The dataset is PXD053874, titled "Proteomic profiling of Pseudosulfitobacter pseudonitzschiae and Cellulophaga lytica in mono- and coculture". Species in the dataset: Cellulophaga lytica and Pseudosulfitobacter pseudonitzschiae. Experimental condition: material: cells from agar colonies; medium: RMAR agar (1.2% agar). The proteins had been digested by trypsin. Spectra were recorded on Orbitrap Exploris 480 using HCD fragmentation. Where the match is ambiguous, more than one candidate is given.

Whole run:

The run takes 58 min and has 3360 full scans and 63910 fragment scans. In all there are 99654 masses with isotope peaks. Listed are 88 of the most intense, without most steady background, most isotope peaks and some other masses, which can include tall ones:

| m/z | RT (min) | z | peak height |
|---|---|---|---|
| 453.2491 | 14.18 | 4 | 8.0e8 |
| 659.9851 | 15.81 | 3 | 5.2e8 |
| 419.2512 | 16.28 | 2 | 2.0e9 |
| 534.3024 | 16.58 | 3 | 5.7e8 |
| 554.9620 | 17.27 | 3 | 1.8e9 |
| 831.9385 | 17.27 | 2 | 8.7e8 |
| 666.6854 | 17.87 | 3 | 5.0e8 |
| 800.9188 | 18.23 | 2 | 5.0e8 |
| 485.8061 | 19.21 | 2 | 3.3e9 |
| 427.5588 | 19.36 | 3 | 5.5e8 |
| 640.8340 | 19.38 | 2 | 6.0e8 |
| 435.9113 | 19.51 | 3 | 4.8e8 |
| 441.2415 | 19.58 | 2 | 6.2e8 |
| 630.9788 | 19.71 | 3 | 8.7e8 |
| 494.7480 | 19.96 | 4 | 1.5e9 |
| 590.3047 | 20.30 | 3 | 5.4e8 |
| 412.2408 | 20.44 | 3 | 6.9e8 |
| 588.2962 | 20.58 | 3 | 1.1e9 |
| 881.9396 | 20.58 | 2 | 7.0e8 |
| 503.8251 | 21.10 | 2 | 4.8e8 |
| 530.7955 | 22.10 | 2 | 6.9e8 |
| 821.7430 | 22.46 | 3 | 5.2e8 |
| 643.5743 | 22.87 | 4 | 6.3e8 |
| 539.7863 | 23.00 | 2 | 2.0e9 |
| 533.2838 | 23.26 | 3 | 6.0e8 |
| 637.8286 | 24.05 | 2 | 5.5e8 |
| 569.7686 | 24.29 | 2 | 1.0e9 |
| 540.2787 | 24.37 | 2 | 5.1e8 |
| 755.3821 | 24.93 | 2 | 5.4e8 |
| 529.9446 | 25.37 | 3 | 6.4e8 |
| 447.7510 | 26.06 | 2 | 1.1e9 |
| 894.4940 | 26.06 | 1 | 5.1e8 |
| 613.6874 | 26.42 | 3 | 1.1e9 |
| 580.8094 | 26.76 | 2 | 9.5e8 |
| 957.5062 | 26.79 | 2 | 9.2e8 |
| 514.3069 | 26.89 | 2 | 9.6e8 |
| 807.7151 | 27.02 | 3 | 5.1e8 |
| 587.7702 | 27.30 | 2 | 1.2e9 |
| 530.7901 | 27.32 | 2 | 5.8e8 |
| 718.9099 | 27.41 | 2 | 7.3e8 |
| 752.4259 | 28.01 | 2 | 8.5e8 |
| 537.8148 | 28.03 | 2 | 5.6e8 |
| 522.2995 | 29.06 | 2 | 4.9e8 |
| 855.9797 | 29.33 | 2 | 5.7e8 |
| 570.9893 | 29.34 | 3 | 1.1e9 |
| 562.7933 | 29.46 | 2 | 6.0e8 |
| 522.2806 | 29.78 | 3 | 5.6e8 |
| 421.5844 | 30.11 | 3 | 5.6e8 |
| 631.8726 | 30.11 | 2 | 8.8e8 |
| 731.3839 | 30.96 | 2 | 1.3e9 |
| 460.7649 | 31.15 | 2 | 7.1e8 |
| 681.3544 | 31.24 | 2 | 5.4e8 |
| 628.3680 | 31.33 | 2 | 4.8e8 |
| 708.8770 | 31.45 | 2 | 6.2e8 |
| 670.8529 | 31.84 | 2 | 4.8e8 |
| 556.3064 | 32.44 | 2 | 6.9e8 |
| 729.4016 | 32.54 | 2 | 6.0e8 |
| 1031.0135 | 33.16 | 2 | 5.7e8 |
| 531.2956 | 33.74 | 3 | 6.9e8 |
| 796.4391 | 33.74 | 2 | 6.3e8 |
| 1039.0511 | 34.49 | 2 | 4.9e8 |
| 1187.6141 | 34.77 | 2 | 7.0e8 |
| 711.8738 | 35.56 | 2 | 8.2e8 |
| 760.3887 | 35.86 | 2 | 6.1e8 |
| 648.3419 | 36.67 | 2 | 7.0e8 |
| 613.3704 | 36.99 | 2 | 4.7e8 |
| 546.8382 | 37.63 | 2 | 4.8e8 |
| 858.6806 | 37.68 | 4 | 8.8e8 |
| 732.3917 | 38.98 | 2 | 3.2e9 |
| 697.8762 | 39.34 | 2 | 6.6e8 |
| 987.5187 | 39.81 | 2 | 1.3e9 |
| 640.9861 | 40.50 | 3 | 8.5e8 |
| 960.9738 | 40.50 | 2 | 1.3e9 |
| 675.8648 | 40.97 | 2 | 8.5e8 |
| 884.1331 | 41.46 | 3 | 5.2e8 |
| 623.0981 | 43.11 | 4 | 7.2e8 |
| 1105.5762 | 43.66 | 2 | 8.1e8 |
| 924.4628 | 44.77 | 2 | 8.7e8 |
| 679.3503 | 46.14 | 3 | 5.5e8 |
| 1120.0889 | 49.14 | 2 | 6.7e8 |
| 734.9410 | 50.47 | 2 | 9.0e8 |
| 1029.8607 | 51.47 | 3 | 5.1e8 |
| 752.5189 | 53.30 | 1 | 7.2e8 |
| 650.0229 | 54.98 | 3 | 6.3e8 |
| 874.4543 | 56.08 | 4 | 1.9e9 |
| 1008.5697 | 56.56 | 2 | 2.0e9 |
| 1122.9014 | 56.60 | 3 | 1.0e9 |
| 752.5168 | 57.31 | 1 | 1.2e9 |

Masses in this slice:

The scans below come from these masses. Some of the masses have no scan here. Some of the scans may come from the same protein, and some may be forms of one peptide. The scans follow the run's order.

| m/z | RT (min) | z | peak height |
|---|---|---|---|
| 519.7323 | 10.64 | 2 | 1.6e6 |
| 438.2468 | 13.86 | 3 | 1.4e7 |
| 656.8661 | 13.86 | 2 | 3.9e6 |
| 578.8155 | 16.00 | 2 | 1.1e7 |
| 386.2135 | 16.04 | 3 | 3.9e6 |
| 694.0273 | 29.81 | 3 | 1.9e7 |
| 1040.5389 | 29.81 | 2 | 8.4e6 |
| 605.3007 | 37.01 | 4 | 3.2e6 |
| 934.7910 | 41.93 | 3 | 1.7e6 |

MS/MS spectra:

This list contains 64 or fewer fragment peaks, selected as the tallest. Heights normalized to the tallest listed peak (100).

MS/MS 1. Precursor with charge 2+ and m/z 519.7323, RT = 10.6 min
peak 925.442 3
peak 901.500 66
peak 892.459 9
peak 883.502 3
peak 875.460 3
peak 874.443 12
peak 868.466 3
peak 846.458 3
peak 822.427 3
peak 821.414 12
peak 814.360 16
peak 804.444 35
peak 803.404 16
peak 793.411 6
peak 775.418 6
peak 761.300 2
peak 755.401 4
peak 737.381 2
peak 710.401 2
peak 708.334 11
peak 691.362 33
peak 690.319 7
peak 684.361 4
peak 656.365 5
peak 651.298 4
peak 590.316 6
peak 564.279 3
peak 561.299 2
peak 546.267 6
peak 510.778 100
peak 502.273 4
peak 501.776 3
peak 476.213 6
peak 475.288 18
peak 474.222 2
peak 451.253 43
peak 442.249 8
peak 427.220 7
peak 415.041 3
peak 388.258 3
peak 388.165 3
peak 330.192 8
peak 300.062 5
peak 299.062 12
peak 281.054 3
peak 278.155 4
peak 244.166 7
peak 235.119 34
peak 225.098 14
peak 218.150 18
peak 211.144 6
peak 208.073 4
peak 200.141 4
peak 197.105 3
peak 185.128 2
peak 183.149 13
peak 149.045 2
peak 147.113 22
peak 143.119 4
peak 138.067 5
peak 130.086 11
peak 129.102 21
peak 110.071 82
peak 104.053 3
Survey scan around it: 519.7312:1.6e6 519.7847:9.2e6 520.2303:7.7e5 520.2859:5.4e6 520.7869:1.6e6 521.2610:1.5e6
Ion assignments: 110.07 -> imm(H), 147.11 -> y1, 129.10 -> y1-H2O, 814.36 -> y6, 225.10 -> b2, 130.09 -> y1-NH3, 476.21 -> y7²⁺, 651.30 -> y5, 278.16 -> y2, 197.11 -> a2, 388.17 -> b3, 104.05 -> imm(M), 761.30 -> b6
Putative IDs: {"SHYNMQMK": "99%"}
From: Cytochrome c oxidase subunit 2 (Celly_1862, F0RCI8)
Looks chimeric with: HPLTDSGLAK (2+), giving 218.15 -> y2, 235.12 -> b2, 388.26 -> y4, 475.29 -> y5, 564.28 -> b5, 590.32 -> y6, 691.36 -> y7, 708.33 -> b7, 804.44 -> y8, 821.41 -> b8, 892.46 -> b9, 901.50 -> y9

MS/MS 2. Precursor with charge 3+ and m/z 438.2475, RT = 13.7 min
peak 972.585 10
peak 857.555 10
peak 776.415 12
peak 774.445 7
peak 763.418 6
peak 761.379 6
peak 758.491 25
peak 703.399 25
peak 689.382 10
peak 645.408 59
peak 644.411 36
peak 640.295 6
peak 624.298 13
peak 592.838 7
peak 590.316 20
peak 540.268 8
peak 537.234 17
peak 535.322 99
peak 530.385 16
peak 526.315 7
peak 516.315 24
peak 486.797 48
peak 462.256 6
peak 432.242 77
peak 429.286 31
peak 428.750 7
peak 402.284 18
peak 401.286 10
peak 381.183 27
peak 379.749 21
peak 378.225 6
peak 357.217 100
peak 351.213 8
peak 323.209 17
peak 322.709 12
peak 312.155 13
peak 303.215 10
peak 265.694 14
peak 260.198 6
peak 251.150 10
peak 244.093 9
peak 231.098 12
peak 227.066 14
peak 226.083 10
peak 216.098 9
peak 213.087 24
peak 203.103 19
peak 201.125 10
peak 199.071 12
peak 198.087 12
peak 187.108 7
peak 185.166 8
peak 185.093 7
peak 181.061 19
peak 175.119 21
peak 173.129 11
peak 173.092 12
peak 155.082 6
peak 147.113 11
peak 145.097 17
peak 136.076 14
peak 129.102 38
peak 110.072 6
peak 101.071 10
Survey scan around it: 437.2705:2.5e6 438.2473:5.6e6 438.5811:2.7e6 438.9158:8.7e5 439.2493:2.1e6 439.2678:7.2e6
Ion assignments: 357.22 -> y9³⁺, 535.32 -> y9²⁺, 432.24 -> precursor-H2O³⁺, 645.41 -> y5, 486.80 -> y8²⁺, 429.29 -> y7²⁺, 758.49 -> y6, 213.09 -> int DP, 379.75 -> y6²⁺, 175.12 -> y1, 402.28 -> y3, 323.21 -> y5²⁺, 537.23 -> b5-H2O, 530.39 -> y4, 227.07 -> b2-NH3, 265.69 -> y4²⁺, 312.16 -> int PDV, 101.07 -> a1, 303.22 -> y2, 972.59 -> y8, 857.56 -> y7, 226.08 -> b2-H2O, 216.10 -> a2, 244.09 -> b2, 540.27 -> int PDVID, 526.32 -> y9-H2O²⁺, 592.84 -> y10²⁺, 185.09 -> int DP-CO
Putative IDs: {"QDPDVIDKVKR": "99%"}
From: Cytochrome c oxidase subunit 2 (Celly_1862, F0RCI8)

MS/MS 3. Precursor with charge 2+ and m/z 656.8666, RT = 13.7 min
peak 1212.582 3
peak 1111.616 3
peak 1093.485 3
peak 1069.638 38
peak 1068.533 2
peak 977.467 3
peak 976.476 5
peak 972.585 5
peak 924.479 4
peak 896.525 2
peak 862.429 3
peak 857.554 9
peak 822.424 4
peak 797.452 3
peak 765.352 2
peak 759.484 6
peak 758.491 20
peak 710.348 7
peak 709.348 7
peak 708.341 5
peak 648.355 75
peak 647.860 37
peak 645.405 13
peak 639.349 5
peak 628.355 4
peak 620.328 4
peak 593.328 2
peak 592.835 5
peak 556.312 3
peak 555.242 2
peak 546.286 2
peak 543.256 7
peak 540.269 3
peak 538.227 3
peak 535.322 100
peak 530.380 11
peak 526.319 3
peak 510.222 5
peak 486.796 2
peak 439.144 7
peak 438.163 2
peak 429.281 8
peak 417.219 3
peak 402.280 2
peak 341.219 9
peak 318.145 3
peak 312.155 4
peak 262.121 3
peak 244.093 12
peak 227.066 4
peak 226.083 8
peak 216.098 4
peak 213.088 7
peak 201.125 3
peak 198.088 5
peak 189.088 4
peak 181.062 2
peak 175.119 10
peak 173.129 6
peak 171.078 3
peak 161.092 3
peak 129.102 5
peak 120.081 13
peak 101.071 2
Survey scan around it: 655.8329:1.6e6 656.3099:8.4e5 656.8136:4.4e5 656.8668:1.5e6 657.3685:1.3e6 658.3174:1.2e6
Same neutral mass as scan 2, at another charge and at about the same time. Recurring here: that scan's y5, y6, y7, y7²⁺, y8, y8²⁺, y9²⁺ and y10²⁺.
Ion assignments: 535.32 -> y9²⁺, 648.36 -> precursor-NH3²⁺, 1069.64 -> y9, 647.86 -> precursor-H2O²⁺, 758.49 -> y6, 645.41 -> y5, 244.09 -> b2, 530.38 -> y4, 175.12 -> y1, 857.55 -> y7, 429.28 -> y7²⁺, 226.08 -> b2-H2O, 213.09 -> int DP, 439.14 -> b4-NH3, 592.84 -> y10²⁺, 972.59 -> y8, 312.16 -> int PDV, 227.07 -> b2-NH3, 216.10 -> a2, 540.27 -> int PDVID, 526.32 -> y9-H2O²⁺, 101.07 -> a1, 402.28 -> y3, 555.24 -> b5, 438.16 -> b4-H2O, 486.80 -> y8²⁺
Putative IDs: {"QDPDVIDKVKR": "99%"}
From: Cytochrome c oxidase subunit 2 (Celly_1862, F0RCI8)
Looks chimeric with: SINTVDNVKPPK (2+), giving 201.13 -> b2, 341.22 -> y3, 797.45 -> y7, 896.53 -> y8, 1111.62 -> y10

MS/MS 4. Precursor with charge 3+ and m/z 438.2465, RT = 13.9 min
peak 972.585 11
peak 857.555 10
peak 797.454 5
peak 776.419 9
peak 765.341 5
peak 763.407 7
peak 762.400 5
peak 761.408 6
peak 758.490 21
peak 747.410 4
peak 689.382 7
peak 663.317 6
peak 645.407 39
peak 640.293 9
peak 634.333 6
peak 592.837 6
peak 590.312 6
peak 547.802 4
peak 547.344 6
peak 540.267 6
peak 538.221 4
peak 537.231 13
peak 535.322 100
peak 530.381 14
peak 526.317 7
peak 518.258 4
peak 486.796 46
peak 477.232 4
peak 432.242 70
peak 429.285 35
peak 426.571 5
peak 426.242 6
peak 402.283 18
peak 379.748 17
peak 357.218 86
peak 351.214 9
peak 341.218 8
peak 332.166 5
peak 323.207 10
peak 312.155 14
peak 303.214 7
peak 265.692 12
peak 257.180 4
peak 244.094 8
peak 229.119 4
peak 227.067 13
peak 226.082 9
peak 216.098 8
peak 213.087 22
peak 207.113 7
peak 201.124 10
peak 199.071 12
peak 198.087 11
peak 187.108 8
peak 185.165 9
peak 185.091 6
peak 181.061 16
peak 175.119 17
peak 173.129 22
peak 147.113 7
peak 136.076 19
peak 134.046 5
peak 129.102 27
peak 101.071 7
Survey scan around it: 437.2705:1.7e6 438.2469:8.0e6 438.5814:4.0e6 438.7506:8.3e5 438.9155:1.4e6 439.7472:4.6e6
Same neutral mass as scan 3, at another charge and at about the same time. Shared peaks include that scan's y5, y6, y7, y7²⁺, y8, y8²⁺, y9²⁺ and y10²⁺.
Ion assignments: 535.32 -> y9²⁺, 357.22 -> y9³⁺, 432.24 -> precursor-H2O³⁺, 486.80 -> y8²⁺, 645.41 -> y5, 429.29 -> y7²⁺, 213.09 -> int DP, 758.49 -> y6, 402.28 -> y3, 379.75 -> y6²⁺, 175.12 -> y1, 312.16 -> int PDV, 530.38 -> y4, 227.07 -> b2-NH3, 537.23 -> b5-H2O, 265.69 -> y4²⁺, 972.59 -> y8, 201.12 -> int ID-CO, 857.56 -> y7, 323.21 -> y5²⁺, 226.08 -> b2-H2O, 216.10 -> a2, 244.09 -> b2, 303.21 -> y2, 526.32 -> y9-H2O²⁺, 101.07 -> a1, 592.84 -> y10²⁺, 185.09 -> int DP-CO, 540.27 -> int PDVID, 765.34 -> b7-H2O, 229.12 -> int ID, 538.22 -> b5-NH3, 257.18 -> y4-NH3²⁺
Putative IDs: {"QDPDVIDKVKR": "99%"}
From: Cytochrome c oxidase subunit 2 (Celly_1862, F0RCI8)

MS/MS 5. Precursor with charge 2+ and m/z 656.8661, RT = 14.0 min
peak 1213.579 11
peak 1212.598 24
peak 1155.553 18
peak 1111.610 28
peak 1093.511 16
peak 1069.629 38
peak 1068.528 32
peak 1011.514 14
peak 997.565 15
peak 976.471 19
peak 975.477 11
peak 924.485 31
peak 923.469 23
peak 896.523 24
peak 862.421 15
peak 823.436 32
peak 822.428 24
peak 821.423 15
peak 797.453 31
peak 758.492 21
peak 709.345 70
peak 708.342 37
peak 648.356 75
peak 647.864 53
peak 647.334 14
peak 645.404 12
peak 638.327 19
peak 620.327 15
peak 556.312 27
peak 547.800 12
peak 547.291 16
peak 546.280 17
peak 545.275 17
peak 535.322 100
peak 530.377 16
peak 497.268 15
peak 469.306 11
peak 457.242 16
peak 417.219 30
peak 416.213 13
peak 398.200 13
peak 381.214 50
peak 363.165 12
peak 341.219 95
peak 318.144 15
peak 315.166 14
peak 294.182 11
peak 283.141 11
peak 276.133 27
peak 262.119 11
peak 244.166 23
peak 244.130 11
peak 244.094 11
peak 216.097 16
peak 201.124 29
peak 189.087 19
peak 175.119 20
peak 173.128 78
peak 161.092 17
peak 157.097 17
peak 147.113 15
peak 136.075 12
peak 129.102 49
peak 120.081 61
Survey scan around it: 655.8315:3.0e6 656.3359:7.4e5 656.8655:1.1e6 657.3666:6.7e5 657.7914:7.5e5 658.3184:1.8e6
Ion assignments: 341.22 -> y3, 173.13 -> a2, 129.10 -> y1-H2O, 797.45 -> y7, 201.12 -> b2, 1111.61 -> y10, 556.31 -> y10²⁺, 896.52 -> y8, 244.17 -> y2, 457.24 -> int DNVK, 997.57 -> y9, 147.11 -> y1, 497.27 -> b5-H2O, 315.17 -> b3, 398.20 -> b4-H2O, 416.21 -> b4, 547.80 -> y10-NH3²⁺, 469.31 -> y4
Putative IDs: {"SINTVDNVKPPK via the M+1 peak": "85%", "QDPDVIDKVKR": "10%"}
Different peptides fit this precursor.
From: Lipoyl synthase (lipA, F0RAN0)
Looks chimeric with: VGSGSTIYQGANR (2+), giving 157.10 -> b2, 175.12 -> y1, 244.13 -> b3, 417.22 -> y4, 708.34 -> y6, 821.42 -> y7

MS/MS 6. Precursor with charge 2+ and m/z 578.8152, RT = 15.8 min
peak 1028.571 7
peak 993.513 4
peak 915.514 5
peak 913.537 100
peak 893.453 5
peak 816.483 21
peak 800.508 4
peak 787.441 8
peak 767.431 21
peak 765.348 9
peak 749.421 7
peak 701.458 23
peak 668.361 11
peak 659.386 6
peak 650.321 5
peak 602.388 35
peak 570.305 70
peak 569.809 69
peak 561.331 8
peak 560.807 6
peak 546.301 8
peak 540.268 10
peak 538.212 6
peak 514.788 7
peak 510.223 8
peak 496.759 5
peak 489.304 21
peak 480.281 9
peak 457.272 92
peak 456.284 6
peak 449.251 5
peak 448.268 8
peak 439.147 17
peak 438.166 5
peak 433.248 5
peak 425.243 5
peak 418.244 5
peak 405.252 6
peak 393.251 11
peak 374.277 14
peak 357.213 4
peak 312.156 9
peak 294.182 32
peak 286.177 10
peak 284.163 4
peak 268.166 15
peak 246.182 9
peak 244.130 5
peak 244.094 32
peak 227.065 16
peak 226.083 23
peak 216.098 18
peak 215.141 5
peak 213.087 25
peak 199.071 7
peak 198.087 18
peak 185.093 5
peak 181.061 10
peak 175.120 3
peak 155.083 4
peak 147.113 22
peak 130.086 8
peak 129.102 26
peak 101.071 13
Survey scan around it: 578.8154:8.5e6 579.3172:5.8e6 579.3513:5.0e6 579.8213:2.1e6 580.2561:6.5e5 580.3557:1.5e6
Against scan 4, the neutral mass is about 156.10 Da lighter. The peaks in common include that scan's b2. Shifted by that mass: scan 4's y2 to 147.11 (y1 here), y3 to 246.18 (y2 here), y4 to 374.28 (y3 here), y5 to 489.30 (y4 here), y6 to 602.39 (y5 here).
Ion assignments: 913.54 -> y8, 457.27 -> y8²⁺, 570.31 -> precursor-NH3²⁺, 569.81 -> precursor-H2O²⁺, 602.39 -> y5, 244.09 -> b2, 129.10 -> y1-H2O, 213.09 -> int DP, 226.08 -> b2-H2O, 701.46 -> y6, 147.11 -> y1, 489.30 -> y4, 816.48 -> y7, 216.10 -> a2, 439.15 -> b4-NH3, 227.07 -> b2-NH3, 374.28 -> y3, 101.07 -> a1, 668.36 -> int PDVIDK, 540.27 -> int PDVID, 312.16 -> int PDV, 246.18 -> y2, 765.35 -> b7-H2O, 130.09 -> y1-NH3, 448.27 -> y8-H2O²⁺, 1028.57 -> y9, 514.79 -> y9²⁺, 456.28 -> int VIDK, 538.21 -> b5-NH3, 425.24 -> int PDVI, 244.13 -> int DK, 496.76 -> b9-H2O²⁺, 438.17 -> b4-H2O, 185.09 -> int DP-CO, 650.32 -> b6-H2O, 357.21 -> int IDK
Putative IDs: {"QDPDVIDKVK": "99%"}
From: Cytochrome c oxidase subunit 2 (Celly_1862, F0RCI8)

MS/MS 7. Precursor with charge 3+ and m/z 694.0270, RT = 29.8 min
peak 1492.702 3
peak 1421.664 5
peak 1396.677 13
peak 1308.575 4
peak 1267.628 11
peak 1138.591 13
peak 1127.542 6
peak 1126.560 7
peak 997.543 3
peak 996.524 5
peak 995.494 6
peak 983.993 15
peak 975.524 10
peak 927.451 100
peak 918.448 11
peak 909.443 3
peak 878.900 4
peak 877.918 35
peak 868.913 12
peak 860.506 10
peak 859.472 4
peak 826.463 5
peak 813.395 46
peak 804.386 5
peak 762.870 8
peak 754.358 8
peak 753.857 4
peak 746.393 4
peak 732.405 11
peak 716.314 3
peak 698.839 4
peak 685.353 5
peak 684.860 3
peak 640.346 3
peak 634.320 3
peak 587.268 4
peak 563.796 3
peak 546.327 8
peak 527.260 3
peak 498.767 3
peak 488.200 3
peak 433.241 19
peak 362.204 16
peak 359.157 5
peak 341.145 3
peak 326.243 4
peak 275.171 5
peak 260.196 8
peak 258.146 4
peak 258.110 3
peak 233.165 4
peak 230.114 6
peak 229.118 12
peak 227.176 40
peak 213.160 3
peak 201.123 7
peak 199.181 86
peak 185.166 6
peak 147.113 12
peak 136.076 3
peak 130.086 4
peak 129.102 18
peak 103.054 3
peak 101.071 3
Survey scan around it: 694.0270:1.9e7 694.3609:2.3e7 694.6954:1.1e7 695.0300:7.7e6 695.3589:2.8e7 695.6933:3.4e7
Ion assignments: 927.45 -> y15²⁺, 199.18 -> a2, 813.40 -> y13²⁺, 227.18 -> b2, 877.92 -> y14²⁺, 433.24 -> y4, 129.10 -> y1-H2O, 362.20 -> y3, 983.99 -> y16²⁺, 1396.68 -> y11, 1138.59 -> y9, 868.91 -> y14-H2O²⁺, 147.11 -> y1, 229.12 -> int VE, 918.45 -> y15-H2O²⁺, 1267.63 -> y10, 732.41 -> y6, 860.51 -> y7, 975.52 -> y8, 546.33 -> y5, 762.87 -> y12²⁺, 754.36 -> y12-NH3²⁺, 201.12 -> int VE-CO, 230.11 -> int TQ, 185.17 -> int IV-CO, 804.39 -> y13-H2O²⁺, 359.16 -> int ETQ, 275.17 -> y2, 698.84 -> y11²⁺, 326.24 -> b3, 130.09 -> y1-NH3, 258.15 -> y2-NH3, 488.20 -> int ETQE, 136.08 -> imm(Y), 634.32 -> y10²⁺, 101.07 -> imm(Q), 213.16 -> int IV, 258.11 -> int QE, 341.15 -> int ETQ-H2O
Putative IDs: {"IIVETQEEYDKWIASQK": "99%"}
From: Cytochrome c oxidase subunit 2 (Celly_1862, F0RCI8)

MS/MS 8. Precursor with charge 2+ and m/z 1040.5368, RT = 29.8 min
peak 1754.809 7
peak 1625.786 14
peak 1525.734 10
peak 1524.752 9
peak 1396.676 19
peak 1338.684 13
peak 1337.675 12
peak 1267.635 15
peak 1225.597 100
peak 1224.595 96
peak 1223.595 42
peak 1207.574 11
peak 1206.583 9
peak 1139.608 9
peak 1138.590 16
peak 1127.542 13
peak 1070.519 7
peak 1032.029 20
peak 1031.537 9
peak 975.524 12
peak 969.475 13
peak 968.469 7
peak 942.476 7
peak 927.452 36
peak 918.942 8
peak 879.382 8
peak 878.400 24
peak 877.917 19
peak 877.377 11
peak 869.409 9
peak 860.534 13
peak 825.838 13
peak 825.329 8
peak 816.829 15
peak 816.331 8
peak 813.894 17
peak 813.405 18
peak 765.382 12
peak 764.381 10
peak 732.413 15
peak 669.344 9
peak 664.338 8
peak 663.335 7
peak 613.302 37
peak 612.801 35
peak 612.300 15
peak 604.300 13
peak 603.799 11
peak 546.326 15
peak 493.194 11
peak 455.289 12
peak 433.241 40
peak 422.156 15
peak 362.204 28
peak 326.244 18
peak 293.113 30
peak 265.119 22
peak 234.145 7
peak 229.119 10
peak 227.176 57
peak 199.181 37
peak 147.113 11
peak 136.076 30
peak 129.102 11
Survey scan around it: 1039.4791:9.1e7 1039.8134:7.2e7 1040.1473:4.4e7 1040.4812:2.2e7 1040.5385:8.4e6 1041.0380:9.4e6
The same neutral mass as scan 7, at another charge and at about the same time. Recurring here: that scan's y5, y6, y8, y9, y10, y11, y14²⁺ and y15²⁺.
Ion assignments: 227.18 -> b2, 433.24 -> y4, 199.18 -> a2, 927.45 -> y15²⁺, 136.08 -> imm(Y), 362.20 -> y3, 1032.03 -> precursor-NH3²⁺, 1396.68 -> y11, 877.92 -> y14²⁺, 326.24 -> b3, 1138.59 -> y9, 546.33 -> y5, 422.16 -> int EEY, 1267.64 -> y10, 732.41 -> y6, 1625.79 -> y13, 455.29 -> b4, 975.52 -> y8, 147.11 -> y1, 129.10 -> y1-H2O, 1031.54 -> precursor-H2O²⁺, 869.41 -> y14-NH3²⁺, 918.94 -> y15-NH3²⁺, 942.48 -> b8
Putative IDs: {"IIVETQEEYDKWIASQK": "99%"}
From: Cytochrome c oxidase subunit 2 (Celly_1862, F0RCI8)

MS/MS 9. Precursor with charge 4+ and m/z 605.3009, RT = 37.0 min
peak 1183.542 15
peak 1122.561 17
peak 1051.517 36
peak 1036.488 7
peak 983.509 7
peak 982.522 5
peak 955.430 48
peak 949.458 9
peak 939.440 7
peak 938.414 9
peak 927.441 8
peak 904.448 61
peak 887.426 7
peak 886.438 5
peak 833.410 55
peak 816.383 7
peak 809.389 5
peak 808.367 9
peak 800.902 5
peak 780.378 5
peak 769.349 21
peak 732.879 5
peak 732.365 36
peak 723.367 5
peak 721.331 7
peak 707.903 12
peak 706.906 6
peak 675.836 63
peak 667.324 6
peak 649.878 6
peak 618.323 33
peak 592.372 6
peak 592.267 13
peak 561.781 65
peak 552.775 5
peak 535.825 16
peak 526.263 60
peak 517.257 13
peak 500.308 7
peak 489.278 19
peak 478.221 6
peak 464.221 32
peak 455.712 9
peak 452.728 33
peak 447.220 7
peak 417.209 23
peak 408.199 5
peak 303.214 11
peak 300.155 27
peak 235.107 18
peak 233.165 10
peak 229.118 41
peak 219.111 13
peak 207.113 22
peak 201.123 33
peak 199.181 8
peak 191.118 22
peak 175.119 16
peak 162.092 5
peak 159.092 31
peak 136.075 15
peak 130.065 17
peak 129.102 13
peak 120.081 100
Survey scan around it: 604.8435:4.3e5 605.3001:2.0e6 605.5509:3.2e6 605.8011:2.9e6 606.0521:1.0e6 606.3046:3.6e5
Ion assignments: nothing assigned
Putative IDs: no peptide assigned

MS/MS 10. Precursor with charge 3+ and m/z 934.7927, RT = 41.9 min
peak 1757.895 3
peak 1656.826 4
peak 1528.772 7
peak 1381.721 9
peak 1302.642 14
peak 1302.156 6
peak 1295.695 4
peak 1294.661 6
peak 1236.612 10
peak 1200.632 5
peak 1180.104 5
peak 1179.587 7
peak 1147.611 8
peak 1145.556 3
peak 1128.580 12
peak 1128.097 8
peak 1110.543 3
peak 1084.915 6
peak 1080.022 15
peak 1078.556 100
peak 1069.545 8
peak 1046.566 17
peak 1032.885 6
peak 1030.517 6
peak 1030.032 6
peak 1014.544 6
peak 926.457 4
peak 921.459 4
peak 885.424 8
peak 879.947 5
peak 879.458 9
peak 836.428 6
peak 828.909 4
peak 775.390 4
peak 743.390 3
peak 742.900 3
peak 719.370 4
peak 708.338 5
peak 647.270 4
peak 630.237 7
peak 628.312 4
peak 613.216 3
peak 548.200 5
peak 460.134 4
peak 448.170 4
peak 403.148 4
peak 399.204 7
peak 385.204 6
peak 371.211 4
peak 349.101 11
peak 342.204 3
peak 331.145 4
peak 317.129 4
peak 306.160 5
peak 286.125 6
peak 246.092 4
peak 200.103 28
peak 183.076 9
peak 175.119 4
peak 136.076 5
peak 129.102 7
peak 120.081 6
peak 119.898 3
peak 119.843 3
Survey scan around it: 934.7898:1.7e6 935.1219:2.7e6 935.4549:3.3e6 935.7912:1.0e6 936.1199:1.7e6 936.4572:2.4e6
Ion assignments: 1078.56 -> y19²⁺, 200.10 -> b2, 1046.57 -> y9, 349.10 -> int MNC, 1236.61 -> y22²⁺, 183.08 -> b2-NH3, 1381.72 -> y12, 879.46 -> y15²⁺, 1128.10 -> y20²⁺, 1147.61 -> y10, 1069.55 -> y19-H2O²⁺, 1528.77 -> y13, 630.24 -> b6-NH3, 1179.59 -> y21²⁺, 399.20 -> int PGMI, 836.43 -> y7, 1294.66 -> y11, 286.13 -> int PGM, 1030.03 -> y18²⁺, 120.08 -> imm(F), 548.20 -> b5, 306.16 -> y2, 708.34 -> y6, 246.09 -> int MN, 647.27 -> b6, 448.17 -> int MNCV, 628.31 -> int PGMITQ, 828.91 -> y14²⁺, 175.12 -> y1, 1656.83 -> y14, 317.13 -> int NCV, 331.15 -> b3, 1757.90 -> y15
Putative IDs: {"AQMNCVPGMITQFSFTPIKTTAEMR": "90%"}
From: Cytochrome c oxidase subunit 2 (Celly_1862, F0RCI8)

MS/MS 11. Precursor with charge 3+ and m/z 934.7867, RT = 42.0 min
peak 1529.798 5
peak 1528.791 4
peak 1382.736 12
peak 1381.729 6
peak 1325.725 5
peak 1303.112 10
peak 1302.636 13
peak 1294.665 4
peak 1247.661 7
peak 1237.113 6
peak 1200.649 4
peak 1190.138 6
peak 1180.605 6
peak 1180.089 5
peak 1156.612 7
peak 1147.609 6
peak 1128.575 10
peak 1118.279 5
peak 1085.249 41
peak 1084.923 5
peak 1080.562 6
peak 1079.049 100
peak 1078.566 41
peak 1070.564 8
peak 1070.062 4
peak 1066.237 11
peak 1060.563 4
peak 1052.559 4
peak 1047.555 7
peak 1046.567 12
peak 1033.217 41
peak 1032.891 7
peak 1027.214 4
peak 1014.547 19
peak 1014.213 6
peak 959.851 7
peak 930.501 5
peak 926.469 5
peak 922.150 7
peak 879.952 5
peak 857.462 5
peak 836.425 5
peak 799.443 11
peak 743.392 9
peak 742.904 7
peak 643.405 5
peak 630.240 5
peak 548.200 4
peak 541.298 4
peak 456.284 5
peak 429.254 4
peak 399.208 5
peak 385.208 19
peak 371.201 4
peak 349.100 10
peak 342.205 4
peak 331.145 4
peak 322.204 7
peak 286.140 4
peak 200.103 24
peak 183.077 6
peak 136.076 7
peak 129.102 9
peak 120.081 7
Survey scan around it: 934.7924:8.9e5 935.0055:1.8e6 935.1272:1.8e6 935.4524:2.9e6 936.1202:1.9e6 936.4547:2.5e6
The same precursor as scan 10 and at about the same time. A modification may sit on another residue here, which would move the fragments between the two sites. Recurring here: scan 10's y7, y9, y10, y11, y12, y13 and y19²⁺.
Ion assignments: 1078.57 -> y19²⁺, 1046.57 -> y9, 120.08 -> imm(F), 1381.73 -> y12, 1147.61 -> y10, 836.43 -> y7, 630.24 -> b5-NH3, 1529.80 -> y13 iso1, 1528.79 -> y13, 1294.67 -> y11, 548.20 -> b4
Putative IDs: {"QMNC[+71.0371]VPGMITQFSFTPIKTTAEMR": "85%"}
From: Cytochrome c oxidase subunit 2 (Celly_1862, F0RCI8)

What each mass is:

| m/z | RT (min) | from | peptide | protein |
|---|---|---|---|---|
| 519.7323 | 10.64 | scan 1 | SHYNMQMK | Cytochrome c oxidase subunit 2 (F0RCI8) |
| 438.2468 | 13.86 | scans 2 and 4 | QDPDVIDKVKR | Cytochrome c oxidase subunit 2 (F0RCI8) |
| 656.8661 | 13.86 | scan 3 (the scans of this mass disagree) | QDPDVIDKVKR | Cytochrome c oxidase subunit 2 (F0RCI8) |
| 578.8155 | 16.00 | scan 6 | QDPDVIDKVK | Cytochrome c oxidase subunit 2 (F0RCI8) |
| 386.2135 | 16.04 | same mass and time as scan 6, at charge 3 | QDPDVIDKVK | Cytochrome c oxidase subunit 2 (F0RCI8) |
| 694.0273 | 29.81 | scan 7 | IIVETQEEYDKWIASQK | Cytochrome c oxidase subunit 2 (F0RCI8) |
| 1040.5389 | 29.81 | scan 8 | IIVETQEEYDKWIASQK | Cytochrome c oxidase subunit 2 (F0RCI8) |
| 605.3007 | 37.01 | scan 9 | unassigned | - |
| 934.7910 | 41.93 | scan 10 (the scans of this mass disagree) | AQMNCVPGMITQFSFTPIKTTAEMR | Cytochrome c oxidase subunit 2 (F0RCI8) |

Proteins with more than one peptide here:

- Scans 1, 2, 3, 4, 6, 7, 8, 10 and 11: 6 peptides of Cytochrome c oxidase subunit 2 (Celly_1862, F0RCI8). These scans cover residues 249-284 and 318-342 of its 355 residues.